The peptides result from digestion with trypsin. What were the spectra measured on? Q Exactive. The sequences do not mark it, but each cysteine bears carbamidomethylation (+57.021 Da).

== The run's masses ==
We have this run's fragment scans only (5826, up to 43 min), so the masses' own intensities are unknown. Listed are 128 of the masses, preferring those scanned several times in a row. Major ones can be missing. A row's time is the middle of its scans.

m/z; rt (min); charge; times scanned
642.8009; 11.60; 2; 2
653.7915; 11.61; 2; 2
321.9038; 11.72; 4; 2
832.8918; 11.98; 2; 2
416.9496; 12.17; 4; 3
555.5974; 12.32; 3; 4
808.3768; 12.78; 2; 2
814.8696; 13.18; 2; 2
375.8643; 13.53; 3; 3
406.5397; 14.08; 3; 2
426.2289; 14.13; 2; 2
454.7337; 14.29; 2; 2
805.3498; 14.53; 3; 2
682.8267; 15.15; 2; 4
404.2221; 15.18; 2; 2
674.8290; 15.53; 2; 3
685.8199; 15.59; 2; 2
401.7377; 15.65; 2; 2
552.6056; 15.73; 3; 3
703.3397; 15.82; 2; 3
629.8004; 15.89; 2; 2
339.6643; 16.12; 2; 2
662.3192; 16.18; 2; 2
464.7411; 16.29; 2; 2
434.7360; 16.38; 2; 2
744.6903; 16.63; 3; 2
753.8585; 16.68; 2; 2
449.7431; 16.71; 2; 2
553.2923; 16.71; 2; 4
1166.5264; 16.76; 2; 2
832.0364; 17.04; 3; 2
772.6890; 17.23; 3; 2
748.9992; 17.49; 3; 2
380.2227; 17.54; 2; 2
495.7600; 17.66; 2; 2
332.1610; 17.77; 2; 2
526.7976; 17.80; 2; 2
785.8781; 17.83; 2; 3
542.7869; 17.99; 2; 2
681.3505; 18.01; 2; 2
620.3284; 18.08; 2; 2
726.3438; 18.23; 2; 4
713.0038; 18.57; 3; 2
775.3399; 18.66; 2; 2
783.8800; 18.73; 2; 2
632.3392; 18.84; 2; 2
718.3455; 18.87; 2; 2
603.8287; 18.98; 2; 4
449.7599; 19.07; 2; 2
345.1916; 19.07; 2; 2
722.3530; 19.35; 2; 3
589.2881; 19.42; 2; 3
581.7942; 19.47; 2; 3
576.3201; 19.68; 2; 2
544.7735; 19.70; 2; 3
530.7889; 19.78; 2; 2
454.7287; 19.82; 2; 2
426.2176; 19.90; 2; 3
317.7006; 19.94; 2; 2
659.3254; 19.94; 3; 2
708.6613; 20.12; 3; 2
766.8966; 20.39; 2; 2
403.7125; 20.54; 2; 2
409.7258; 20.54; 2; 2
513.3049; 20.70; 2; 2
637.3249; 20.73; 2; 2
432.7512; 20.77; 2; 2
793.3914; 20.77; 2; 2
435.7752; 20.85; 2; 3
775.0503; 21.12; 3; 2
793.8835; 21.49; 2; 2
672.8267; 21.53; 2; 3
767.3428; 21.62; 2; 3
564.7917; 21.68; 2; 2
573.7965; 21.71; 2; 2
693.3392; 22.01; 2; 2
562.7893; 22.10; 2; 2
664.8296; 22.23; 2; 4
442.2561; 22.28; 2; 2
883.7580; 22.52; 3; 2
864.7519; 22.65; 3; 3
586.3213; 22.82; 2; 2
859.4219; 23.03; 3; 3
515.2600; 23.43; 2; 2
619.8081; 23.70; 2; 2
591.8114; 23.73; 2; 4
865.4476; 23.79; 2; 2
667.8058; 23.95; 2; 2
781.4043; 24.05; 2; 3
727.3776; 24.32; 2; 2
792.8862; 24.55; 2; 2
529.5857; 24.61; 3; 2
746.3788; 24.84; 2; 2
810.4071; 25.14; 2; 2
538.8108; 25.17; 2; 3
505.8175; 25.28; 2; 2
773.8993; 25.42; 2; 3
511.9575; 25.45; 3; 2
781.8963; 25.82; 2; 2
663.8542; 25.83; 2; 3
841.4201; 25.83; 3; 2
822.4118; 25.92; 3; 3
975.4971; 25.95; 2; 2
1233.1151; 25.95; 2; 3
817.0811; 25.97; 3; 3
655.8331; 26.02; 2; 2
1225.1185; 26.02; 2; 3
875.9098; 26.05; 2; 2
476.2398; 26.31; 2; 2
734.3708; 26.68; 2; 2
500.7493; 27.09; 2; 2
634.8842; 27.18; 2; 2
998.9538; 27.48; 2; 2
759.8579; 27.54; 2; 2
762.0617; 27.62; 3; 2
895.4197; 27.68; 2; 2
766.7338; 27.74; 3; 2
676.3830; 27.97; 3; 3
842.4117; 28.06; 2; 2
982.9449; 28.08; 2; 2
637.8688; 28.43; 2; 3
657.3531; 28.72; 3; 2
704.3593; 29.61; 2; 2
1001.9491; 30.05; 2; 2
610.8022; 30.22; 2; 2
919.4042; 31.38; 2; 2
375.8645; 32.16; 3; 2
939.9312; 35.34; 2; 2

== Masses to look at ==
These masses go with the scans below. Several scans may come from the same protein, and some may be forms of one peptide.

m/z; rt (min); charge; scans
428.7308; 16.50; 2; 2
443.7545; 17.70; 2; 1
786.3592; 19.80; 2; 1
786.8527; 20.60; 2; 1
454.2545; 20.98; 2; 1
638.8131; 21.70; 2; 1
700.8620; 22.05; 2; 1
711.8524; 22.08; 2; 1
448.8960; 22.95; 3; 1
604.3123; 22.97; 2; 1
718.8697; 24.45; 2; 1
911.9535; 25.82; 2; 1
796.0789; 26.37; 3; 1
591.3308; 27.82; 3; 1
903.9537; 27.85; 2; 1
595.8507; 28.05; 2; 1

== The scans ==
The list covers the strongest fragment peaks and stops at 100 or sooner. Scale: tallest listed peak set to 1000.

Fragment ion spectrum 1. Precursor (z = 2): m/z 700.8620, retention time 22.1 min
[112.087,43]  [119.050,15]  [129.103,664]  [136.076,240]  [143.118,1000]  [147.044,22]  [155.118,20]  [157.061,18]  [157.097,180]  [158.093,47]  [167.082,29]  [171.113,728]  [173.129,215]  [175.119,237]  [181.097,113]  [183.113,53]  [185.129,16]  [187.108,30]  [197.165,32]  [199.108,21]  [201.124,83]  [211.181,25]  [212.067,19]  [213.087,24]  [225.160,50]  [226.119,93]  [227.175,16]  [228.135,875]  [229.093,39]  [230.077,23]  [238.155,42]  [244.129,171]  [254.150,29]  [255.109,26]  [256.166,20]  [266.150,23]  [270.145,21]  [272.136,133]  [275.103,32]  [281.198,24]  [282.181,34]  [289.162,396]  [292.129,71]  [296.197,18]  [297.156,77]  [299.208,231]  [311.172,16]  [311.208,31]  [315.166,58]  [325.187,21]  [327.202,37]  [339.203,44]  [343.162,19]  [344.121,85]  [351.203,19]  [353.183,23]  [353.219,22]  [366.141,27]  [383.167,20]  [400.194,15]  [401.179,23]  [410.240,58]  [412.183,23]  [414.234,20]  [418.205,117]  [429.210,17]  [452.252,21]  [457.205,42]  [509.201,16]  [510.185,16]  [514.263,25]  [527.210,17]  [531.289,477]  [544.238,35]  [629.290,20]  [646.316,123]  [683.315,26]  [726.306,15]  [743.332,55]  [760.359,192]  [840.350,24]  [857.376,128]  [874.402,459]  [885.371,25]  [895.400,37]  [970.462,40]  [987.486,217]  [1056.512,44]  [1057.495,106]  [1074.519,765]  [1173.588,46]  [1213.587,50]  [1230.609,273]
Ion assignments:
143.118	a2
228.135	b3
1074.519	y9
171.113	b2
129.103	internal VG-CO
531.289	y4
874.402	y7
289.162	y2
1230.609	y11
175.119	y1
299.208	a4
987.486	y8
173.129	internal SL-CO
760.359	y6
157.097	internal VG
244.129	internal GVS
272.136	y2-NH3
857.376	y7-NH3
646.316	y5
418.205	y3
1057.495	y9-NH3
226.119	internal GVS-H2O
344.121	internal NND
201.124	internal SL
297.156	internal SLN-H2O
315.166	internal SLN
743.332	y6-NH3
183.113	internal SL-H2O
1213.587	y11-NH3
158.093	y1-NH3
1173.588	y10
1056.512	y9-H2O
112.087	imm R-NH3
457.205	internal LNND
970.462	y8-NH3
229.093	internal NN
327.202	b4
187.108	internal VS
514.263	y4-NH3
401.179	y3-NH3
230.077	internal ND
256.166	internal VGV
414.234	b5
629.290	y5-NH3
343.162	internal NDL
429.210	internal SLNN
400.194	y3-H2O
Proposed peptide: AVGVSLNNDLENR
ID confidence: 0.99
Next best: none close

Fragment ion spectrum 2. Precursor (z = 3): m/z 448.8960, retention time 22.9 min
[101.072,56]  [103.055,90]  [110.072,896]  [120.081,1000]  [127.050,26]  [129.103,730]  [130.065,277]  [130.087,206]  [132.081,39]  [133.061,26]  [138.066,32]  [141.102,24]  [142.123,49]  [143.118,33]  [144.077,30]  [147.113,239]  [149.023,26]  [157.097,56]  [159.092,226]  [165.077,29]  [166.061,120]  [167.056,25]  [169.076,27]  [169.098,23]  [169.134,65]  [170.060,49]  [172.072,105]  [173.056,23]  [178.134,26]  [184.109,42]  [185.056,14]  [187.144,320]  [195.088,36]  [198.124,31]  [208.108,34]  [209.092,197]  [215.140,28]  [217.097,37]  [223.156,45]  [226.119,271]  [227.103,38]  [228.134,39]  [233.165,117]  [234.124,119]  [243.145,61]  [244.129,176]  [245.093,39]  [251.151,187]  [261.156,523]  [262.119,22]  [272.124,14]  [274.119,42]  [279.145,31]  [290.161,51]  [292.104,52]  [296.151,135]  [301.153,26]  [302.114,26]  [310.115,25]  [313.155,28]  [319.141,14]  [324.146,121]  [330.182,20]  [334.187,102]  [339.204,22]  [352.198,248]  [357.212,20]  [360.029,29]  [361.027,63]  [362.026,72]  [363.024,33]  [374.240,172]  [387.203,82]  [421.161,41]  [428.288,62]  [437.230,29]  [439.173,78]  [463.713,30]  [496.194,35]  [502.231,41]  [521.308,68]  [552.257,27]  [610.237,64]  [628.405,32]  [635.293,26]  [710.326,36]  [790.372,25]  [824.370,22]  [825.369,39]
Ion assignments:
120.081	imm F
110.072	imm H
129.103	y1-H2O
261.156	y2
187.144	a2
352.198	b3
147.113	y1
159.092	imm W
130.087	y1-NH3
251.151	internal IH
244.129	y2-NH3
374.240	y3
296.151	internal HW-CO
324.146	internal HW
234.124	internal NF-CO
172.072	internal GN
334.187	b3-H2O
439.173	internal HWD
521.308	y4
243.145	y2-H2O
223.156	internal IH-CO
274.119	internal WD-CO
228.134	internal IN
710.326	b6
496.194	internal HWDG
144.077	internal GN-CO
437.230	internal IHW
215.140	b2
552.257	internal IHWD
635.293	b5-H2O
302.114	internal WD
790.372	y7-NH3
173.056	internal DG
824.370	b7
262.119	internal NF
357.212	y3-NH3
319.141	internal GNF
Proposed peptide: TIHWDGNFINK
ID confidence: 0.99
Next best: none close

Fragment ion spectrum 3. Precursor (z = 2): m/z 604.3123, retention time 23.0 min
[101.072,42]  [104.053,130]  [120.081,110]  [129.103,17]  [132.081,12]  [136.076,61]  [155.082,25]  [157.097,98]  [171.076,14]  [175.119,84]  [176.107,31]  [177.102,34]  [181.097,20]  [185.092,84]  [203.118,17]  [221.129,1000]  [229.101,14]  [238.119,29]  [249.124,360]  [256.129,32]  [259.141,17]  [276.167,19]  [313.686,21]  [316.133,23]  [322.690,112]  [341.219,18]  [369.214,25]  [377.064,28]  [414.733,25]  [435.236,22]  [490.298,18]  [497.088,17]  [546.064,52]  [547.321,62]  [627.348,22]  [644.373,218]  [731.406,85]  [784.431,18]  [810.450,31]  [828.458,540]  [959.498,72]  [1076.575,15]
Ion assignments:
221.129	a2
828.458	y8
249.124	b2
644.373	y6
104.053	imm M
322.690	y6^2
120.081	imm F
157.097	internal PS-CO
731.406	y7
175.119	y1
185.092	internal PS
959.498	y9
547.321	y5
256.129	internal PGT
810.450	y8-H2O
238.119	internal PGT-H2O
155.082	internal PG
369.214	internal PGTI
414.733	y8^2
316.133	internal MPS
627.348	y6-NH3
313.686	y6-H2O^2
276.167	y2
490.298	y4
259.141	y2-NH3
229.101	internal MP
Proposed peptide: TFMPSPGTITR
ID confidence: 0.99
Next best: none close

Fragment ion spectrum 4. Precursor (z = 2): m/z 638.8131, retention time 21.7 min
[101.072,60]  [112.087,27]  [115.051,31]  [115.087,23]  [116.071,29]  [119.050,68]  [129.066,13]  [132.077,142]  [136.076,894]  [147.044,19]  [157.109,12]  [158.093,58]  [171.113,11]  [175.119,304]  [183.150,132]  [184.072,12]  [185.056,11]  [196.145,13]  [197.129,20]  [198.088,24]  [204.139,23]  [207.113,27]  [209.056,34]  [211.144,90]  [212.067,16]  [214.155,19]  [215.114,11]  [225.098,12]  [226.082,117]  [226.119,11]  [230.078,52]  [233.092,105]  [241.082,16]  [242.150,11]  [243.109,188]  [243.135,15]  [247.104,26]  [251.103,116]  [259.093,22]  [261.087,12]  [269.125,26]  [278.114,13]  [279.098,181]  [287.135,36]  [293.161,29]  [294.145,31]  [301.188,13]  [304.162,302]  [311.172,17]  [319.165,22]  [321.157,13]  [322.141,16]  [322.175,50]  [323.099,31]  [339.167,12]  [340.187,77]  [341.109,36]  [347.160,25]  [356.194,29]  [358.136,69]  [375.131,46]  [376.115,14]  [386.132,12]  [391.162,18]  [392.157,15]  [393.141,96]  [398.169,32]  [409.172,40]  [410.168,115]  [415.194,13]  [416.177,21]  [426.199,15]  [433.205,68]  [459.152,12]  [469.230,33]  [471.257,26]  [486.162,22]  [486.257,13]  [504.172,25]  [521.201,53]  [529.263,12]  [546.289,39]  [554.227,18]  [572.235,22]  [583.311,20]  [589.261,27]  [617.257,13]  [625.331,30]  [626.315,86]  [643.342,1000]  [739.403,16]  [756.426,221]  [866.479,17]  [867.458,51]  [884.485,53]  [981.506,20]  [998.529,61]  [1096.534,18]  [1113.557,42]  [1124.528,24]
Ion assignments:
643.342	y5
136.076	imm Y
175.119	y1
304.162	y2
756.426	y6
243.109	internal NQ
279.098	b2
183.150	internal LP-CO
251.103	a2
393.141	b3
211.144	internal LP
626.315	y5-NH3
340.187	internal PIE
358.136	internal DNQ
433.205	y3
998.529	y8
101.072	imm Q
158.093	y1-NH3
521.201	b4
884.485	y7
230.078	internal DN
867.458	y7-NH3
322.175	y5^2
375.131	b3-H2O
1113.557	y9
546.289	y4
287.135	y2-NH3
469.230	internal PIEE
625.331	y5-H2O
356.194	internal NQL
112.087	imm R-NH3
504.172	b4-NH3
259.093	internal EE
416.177	y3-NH3
981.506	y8-NH3
214.155	internal QL-CO
1096.534	y9-NH3
866.479	y7-H2O
739.403	y6-NH3
241.082	internal EE-H2O
243.135	internal IE
376.115	b3-NH3
617.257	b5-NH3
415.194	y3-H2O
157.109	y1-H2O
529.263	y4-NH3
261.087	b2-H2O
242.150	internal QL
215.114	internal NQ-CO
Proposed peptide: YDNQLPIEER
ID confidence: 0.99
Next best: none close

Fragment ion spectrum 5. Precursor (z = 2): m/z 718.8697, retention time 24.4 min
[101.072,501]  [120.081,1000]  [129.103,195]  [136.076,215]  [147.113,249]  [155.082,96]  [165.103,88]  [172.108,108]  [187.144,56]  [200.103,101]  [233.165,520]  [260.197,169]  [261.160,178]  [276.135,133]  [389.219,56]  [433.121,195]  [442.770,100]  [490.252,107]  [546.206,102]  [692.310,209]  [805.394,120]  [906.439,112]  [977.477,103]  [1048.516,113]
Ion assignments:
120.081	imm F
233.165	a2
101.072	imm Q
147.113	y1
692.310	y6
433.121	internal SDDD
129.103	y1-H2O
261.160	b2
260.197	y2
276.135	internal FQ
805.394	y7
1048.516	y10
906.439	y8
172.108	internal QA-CO
490.252	y4
977.477	y9
200.103	internal QA
389.219	b3
Proposed peptide: LFQAATLSDDDIK
ID confidence: 0.99
Next best: none close

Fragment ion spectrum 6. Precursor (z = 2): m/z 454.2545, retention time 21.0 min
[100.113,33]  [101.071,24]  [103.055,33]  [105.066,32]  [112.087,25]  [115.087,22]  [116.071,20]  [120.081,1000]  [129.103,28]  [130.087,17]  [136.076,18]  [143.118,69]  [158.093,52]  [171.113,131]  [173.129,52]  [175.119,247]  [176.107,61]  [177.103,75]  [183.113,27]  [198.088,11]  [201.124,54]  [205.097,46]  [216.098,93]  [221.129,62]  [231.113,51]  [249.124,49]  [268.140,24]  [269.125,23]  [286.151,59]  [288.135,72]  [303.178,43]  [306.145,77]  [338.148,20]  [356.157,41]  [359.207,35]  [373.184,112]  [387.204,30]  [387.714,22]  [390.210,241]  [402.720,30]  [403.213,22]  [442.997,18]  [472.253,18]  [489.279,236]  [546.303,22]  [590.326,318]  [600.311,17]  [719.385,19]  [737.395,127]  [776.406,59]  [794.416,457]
Ion assignments:
120.081	imm F
794.416	y7
590.326	y5
175.119	y1
390.210	y3
489.279	y4
171.113	b2
737.395	y6
373.184	y3-NH3
216.098	internal SQ
306.145	internal GFT
177.103	internal GF-CO
288.135	internal GFT-H2O
143.118	a2
221.129	internal FT-CO
286.151	y2-NH3
776.406	y7-H2O
201.124	internal TV
173.129	internal TV-CO
158.093	y1-NH3
231.113	internal FT-H2O
249.124	internal FT
205.097	internal GF
303.178	y2
183.113	internal TV-H2O
112.087	imm R-NH3
101.071	imm Q
719.385	y6-H2O
472.253	y4-NH3
198.088	internal SQ-H2O
Proposed peptide: IGFTVSQR
ID confidence: 0.99
Next best: none close

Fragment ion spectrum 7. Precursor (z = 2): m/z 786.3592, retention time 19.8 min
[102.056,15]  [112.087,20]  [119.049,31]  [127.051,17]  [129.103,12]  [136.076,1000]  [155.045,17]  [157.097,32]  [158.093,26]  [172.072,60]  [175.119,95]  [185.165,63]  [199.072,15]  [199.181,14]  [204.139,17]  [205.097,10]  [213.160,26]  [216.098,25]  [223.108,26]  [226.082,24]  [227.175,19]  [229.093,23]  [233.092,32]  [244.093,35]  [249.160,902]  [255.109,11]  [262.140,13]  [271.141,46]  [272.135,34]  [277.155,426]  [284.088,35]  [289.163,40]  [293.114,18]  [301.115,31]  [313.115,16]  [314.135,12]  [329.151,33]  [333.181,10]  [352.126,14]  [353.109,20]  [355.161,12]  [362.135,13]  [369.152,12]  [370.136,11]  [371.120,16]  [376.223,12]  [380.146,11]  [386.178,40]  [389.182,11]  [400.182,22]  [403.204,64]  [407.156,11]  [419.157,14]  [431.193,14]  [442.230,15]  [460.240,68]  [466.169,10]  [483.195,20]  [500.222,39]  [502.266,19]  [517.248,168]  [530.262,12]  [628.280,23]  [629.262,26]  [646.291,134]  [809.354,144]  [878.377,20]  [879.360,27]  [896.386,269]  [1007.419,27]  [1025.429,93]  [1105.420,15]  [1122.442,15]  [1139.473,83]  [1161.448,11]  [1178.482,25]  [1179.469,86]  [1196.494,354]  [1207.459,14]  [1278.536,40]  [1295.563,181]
Ion assignments:
136.076	imm Y
249.160	a2
277.155	b2
1196.494	y10
896.386	y7
1295.563	y11
517.248	y4
809.354	y6
646.291	y5
175.119	y1
1025.429	y8
1179.469	y10-NH3
1139.473	y9
403.204	y3
185.165	internal LV-CO
172.072	internal GN
271.141	internal VGN
386.178	y3-NH3
289.163	y2
1278.536	y11-NH3
500.222	y4-NH3
244.093	internal NE
272.135	y2-NH3
157.097	internal VG
301.115	internal GNE
1007.419	y8-H2O
879.360	y7-NH3
629.262	y5-NH3
158.093	y1-NH3
213.160	internal LV
1178.482	y10-H2O
216.098	internal NE-CO
226.082	internal NE-H2O
628.280	y5-H2O
229.093	internal NN
400.182	internal VGNE
112.087	imm R-NH3
878.377	y7-H2O
293.114	internal YE
102.056	imm E
1122.442	y9-NH3
362.135	internal ESY-H2O
530.262	b5-NH3
376.223	b3
129.103	internal VG-CO
407.156	internal YEN
380.146	internal ESY
Proposed peptide: YLVGNESYENNNR
ID confidence: 0.99
Next best: none close

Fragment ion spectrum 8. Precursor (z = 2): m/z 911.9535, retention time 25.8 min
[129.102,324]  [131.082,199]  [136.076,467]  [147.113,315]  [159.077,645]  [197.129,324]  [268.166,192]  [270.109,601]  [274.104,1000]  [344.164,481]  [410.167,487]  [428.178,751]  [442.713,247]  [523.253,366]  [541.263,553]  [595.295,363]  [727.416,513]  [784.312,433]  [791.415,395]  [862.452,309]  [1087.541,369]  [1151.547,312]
Ion assignments:
274.104	b3
428.178	b5-H2O
159.077	b2
541.263	b6-H2O
727.416	y7-CH4SO
791.415	y7
1087.541	y11-CH4SO
595.295	y5
129.102	y1-H2O
197.129	internal PV
147.113	y1
1151.547	y11
862.452	y8
131.082	a2
268.166	internal APV
Proposed peptide: SADATLLSSDAPVMVM(ox)AK
ID confidence: 0.60
Next best: SADATLLSSDAPVM(ox)VMAK, 0.25

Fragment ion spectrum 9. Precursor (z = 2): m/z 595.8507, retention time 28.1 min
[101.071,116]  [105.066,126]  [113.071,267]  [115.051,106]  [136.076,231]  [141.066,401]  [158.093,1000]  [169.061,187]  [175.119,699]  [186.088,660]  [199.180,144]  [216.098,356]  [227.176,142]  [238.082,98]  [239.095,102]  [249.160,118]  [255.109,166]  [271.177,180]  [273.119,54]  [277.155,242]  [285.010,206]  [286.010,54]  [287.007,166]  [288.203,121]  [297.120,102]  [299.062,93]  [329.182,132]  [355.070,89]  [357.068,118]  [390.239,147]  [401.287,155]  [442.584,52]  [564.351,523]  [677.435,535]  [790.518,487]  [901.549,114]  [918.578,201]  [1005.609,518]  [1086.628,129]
Ion assignments:
158.093	a2
175.119	y1
186.088	b2
677.435	y5
564.351	y4
1005.609	y8
790.518	y6
216.098	internal SQ
277.155	internal IY
136.076	imm Y
918.578	y7
169.061	b2-NH3
271.177	y2-NH3
255.109	b3-H2O
401.287	y3
390.239	internal LIY
199.180	internal LI-CO
227.176	internal LI
329.182	internal SQL
288.203	y2
249.160	internal IY-CO
101.071	imm Q
901.549	y7-NH3
273.119	b3
Proposed peptide: NASQLIYLLR
ID confidence: 0.99
Next best: none close

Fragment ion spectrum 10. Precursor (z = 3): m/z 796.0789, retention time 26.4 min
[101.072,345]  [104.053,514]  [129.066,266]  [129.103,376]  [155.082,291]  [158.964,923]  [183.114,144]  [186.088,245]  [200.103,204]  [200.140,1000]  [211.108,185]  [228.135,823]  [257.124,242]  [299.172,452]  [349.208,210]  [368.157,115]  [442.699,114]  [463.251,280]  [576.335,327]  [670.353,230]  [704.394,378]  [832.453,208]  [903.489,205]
Ion assignments:
200.140	a2
228.135	b2
104.053	imm M
299.172	b3
704.394	y7
129.103	y1-H2O
101.072	imm Q
576.335	y5
463.251	y4
129.066	internal AG
186.088	internal GQ
257.124	internal QQ
670.353	b8
349.208	y3
832.453	y8
903.489	y9
200.103	internal QA
211.108	b2-NH3
Proposed peptide: NLATAAGAIAGGMAGQQAQGALNTTK
ID confidence: 0.90
Next best: none close

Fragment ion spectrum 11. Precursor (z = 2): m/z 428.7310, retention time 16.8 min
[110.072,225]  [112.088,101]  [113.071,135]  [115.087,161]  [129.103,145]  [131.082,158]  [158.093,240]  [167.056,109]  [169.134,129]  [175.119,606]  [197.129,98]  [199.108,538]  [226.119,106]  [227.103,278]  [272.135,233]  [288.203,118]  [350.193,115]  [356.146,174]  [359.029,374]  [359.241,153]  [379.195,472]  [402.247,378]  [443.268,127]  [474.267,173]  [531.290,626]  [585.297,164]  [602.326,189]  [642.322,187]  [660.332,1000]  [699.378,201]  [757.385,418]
Ion assignments:
660.332	y5
531.290	y4
175.119	y1
199.108	internal PE-CO
379.195	y6^2
757.385	y6
402.247	y3
227.103	internal PE
158.093	y1-NH3
272.135	y2-NH3
642.322	y5-H2O
356.146	internal PEE
169.134	a2
112.088	imm R-NH3
197.129	b2
Proposed peptide: VPEEINR
ID confidence: 0.99
Next best: none close

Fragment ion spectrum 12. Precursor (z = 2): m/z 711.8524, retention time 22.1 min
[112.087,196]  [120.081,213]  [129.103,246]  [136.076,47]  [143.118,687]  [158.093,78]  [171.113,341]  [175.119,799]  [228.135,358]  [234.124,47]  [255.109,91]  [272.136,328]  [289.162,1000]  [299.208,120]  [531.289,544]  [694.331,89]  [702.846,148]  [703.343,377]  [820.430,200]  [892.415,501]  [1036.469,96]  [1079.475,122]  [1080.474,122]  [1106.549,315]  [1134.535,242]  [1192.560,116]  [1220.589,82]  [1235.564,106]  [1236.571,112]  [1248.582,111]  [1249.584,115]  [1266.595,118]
Ion assignments:
289.162	y2
175.119	y1
143.118	a2
531.289	y4
892.415	b9
703.343	precursor-NH3^2
228.135	b3
171.113	b2
272.136	y2-NH3
1106.549	a11
1134.535	b11
112.087	imm R-NH3
702.846	precursor-H2O^2
1080.474	y9-NH3 iso1
1079.475	y9-NH3
1249.584	b12 iso1
1236.571	y11-NH3 iso1
1248.582	b12
1235.564	y11-NH3
1220.589	a12
158.093	y1-NH3
Proposed peptide: AVGVSLNNDLENR with a sodium ion in place of a proton (+21.982 Da) (unlocalised)
ID confidence: 0.40
Next best: other, 0.60

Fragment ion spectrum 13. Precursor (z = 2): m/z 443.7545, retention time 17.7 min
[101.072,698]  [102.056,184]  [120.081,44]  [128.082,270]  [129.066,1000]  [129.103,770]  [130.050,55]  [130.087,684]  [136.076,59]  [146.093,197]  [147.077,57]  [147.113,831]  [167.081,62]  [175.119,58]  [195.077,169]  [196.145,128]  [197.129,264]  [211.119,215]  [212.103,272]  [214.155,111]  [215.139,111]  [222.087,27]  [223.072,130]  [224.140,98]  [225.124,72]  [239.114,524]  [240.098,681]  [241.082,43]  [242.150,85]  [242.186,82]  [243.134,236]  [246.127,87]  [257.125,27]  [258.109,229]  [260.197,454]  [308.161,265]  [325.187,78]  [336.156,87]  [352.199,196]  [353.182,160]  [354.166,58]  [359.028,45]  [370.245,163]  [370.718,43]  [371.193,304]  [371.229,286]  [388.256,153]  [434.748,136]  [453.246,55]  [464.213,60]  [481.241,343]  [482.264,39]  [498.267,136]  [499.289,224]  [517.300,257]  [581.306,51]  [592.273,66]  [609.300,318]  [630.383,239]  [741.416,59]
Ion assignments:
147.113	y1
129.103	y1-H2O
101.072	a1
130.087	y1-NH3
240.098	b2-NH3
239.114	b2-H2O
260.197	y2
481.241	b4-H2O
609.300	b5-H2O
371.193	internal QLE
371.229	y3-NH3
517.300	y4
630.383	y5
243.134	internal LE
258.109	internal EQ
499.289	y4-H2O
352.199	b3-H2O
102.056	imm E
370.245	y3-H2O
353.182	b3-NH3
388.256	y3
434.748	precursor-H2O^2
214.155	internal QL-CO
215.139	internal LE-CO
242.150	internal QL
242.186	y2-H2O
225.124	internal LE-H2O
741.416	y6-NH3
370.718	y6-H2O^2
257.125	b2
Proposed peptide: QQLEQLK
ID confidence: 0.98
Next best: none close

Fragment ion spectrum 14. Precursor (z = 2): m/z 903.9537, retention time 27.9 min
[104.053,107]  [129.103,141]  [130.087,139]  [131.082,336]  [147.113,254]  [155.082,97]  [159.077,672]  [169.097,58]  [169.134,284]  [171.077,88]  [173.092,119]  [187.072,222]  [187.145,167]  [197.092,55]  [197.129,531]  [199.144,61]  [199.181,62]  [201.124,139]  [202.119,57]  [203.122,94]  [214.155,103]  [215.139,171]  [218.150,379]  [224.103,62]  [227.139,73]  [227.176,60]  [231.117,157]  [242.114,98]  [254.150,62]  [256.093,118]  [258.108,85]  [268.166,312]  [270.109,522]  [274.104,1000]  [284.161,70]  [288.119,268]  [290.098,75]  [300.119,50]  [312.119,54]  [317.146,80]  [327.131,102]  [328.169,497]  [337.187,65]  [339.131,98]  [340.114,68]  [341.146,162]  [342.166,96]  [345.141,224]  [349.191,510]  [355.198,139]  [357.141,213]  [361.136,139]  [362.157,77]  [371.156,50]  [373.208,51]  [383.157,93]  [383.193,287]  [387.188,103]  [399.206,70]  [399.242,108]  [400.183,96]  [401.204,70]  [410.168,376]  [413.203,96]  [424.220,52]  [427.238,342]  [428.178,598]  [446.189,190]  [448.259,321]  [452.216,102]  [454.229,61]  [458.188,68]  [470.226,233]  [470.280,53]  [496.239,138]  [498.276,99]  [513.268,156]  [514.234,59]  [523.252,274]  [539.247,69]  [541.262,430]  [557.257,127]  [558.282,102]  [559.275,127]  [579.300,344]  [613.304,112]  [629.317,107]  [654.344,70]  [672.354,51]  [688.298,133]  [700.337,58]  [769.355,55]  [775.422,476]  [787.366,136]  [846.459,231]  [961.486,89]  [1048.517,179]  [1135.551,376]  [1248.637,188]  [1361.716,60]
Ion assignments:
274.104	b3
159.077	b2
428.178	b5-H2O
197.129	internal PV
270.109	internal DAT-H2O
349.191	y3
328.169	internal PVM
775.422	y7
541.262	b6-H2O
218.150	y2
1135.551	y11
579.300	y5
427.238	internal PVMV
131.082	a2
448.259	y4
268.166	internal APV
383.193	internal DAPV
169.134	internal PV-CO
288.119	internal DAT
147.113	y1
846.459	y8
345.141	b4
187.072	internal AD
446.189	b5
1248.637	y12
1048.517	y10
215.139	internal TL
187.145	internal TL-CO
231.117	internal VM
129.103	y1-H2O
361.136	internal SSDA
130.087	y1-NH3
201.124	y2-NH3
559.275	b6
173.092	internal AT
256.093	b3-H2O
104.053	imm M
629.317	internal PVMVMA
558.282	internal PVMVM
327.131	b4-H2O
155.082	internal AT-H2O
203.122	internal VM-CO
961.486	y9
258.108	internal ADA
317.146	a4
362.157	internal MVM
290.098	internal SSD
399.206	internal APVM
654.344	b7-H2O
401.204	internal DATL
199.181	internal LL-CO
1361.716	y13
227.176	internal LL
169.097	internal AP
672.354	b7
371.156	internal SDAP
Proposed peptide: SADATLLSSDAPVMVMAK
ID confidence: 0.99
Next best: none close

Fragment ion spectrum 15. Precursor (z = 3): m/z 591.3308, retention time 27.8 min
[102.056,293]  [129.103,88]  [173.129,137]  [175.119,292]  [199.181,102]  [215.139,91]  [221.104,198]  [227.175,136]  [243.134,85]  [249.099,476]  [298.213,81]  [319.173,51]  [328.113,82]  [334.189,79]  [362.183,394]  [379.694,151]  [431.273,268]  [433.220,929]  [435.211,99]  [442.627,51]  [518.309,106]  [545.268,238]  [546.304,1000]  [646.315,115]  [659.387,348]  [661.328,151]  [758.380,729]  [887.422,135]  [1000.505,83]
Ion assignments:
546.304	b5
433.220	b4
758.380	y6
249.099	b2
362.183	b3
659.387	b6
102.056	imm E
175.119	y1
431.273	y3
221.104	a2
661.328	y5
379.694	y6^2
227.175	internal LL
887.422	y7
518.309	a5
199.181	internal LL-CO
435.211	y7-H2O^2
215.139	internal LE-CO
243.134	internal LE
1000.505	y8
328.113	internal PDD
298.213	internal LAL
334.189	a3
Proposed peptide: (pyro)-QHLALLLLEPDDQKR
ID confidence: 0.99
Next best: none close

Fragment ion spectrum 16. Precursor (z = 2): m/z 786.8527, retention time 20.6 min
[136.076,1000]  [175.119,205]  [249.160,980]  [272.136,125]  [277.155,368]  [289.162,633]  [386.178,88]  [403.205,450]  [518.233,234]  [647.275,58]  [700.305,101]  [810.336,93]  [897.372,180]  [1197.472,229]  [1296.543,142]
Against scan 7, the neutral mass is about 0.99 Da heavier. The peaks in common include scan 7's b2, y1, y2 and y3. Shifted by that mass: scan 7's y4 to 518.233, y5 to 647.275, y6 to 810.336, y7 to 897.372, y10 to 1197.472.
Ion assignments:
136.076	imm Y
249.160	a2
289.162	y2
403.205	y3
277.155	b2
518.233	y4
1197.472	y10
175.119	y1
897.372	y7
1296.543	y11
272.136	y2-NH3
810.336	y6
386.178	y3-NH3
647.275	y5
Proposed peptide: YLVGNESYEN(deam)NNR
ID confidence: 0.50
Next best: YLVGNESYENN(deam)NR, 0.45

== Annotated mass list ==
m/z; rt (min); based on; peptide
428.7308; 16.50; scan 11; VPEEINR
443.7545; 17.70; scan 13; QQLEQLK
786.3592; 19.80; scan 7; YLVGNESYENNNR
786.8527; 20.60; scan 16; YLVGNESYEN(deam)NNR (site uncertain)
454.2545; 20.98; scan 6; IGFTVSQR
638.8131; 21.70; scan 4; YDNQLPIEER
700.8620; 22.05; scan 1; AVGVSLNNDLENR
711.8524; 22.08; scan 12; AVGVSLNNDLENR, carrying a sodium ion in place of a proton (+21.982 Da) at an undetermined site (only a guess)
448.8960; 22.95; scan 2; TIHWDGNFINK
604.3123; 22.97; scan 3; TFMPSPGTITR
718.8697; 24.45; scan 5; LFQAATLSDDDIK
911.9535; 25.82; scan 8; SADATLLSSDAPVMVM(ox)AK (site uncertain)
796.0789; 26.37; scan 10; NLATAAGAIAGGMAGQQAQGALNTTK
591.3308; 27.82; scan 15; (pyro)-QHLALLLLEPDDQKR
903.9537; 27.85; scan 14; SADATLLSSDAPVMVMAK
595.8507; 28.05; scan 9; NASQLIYLLR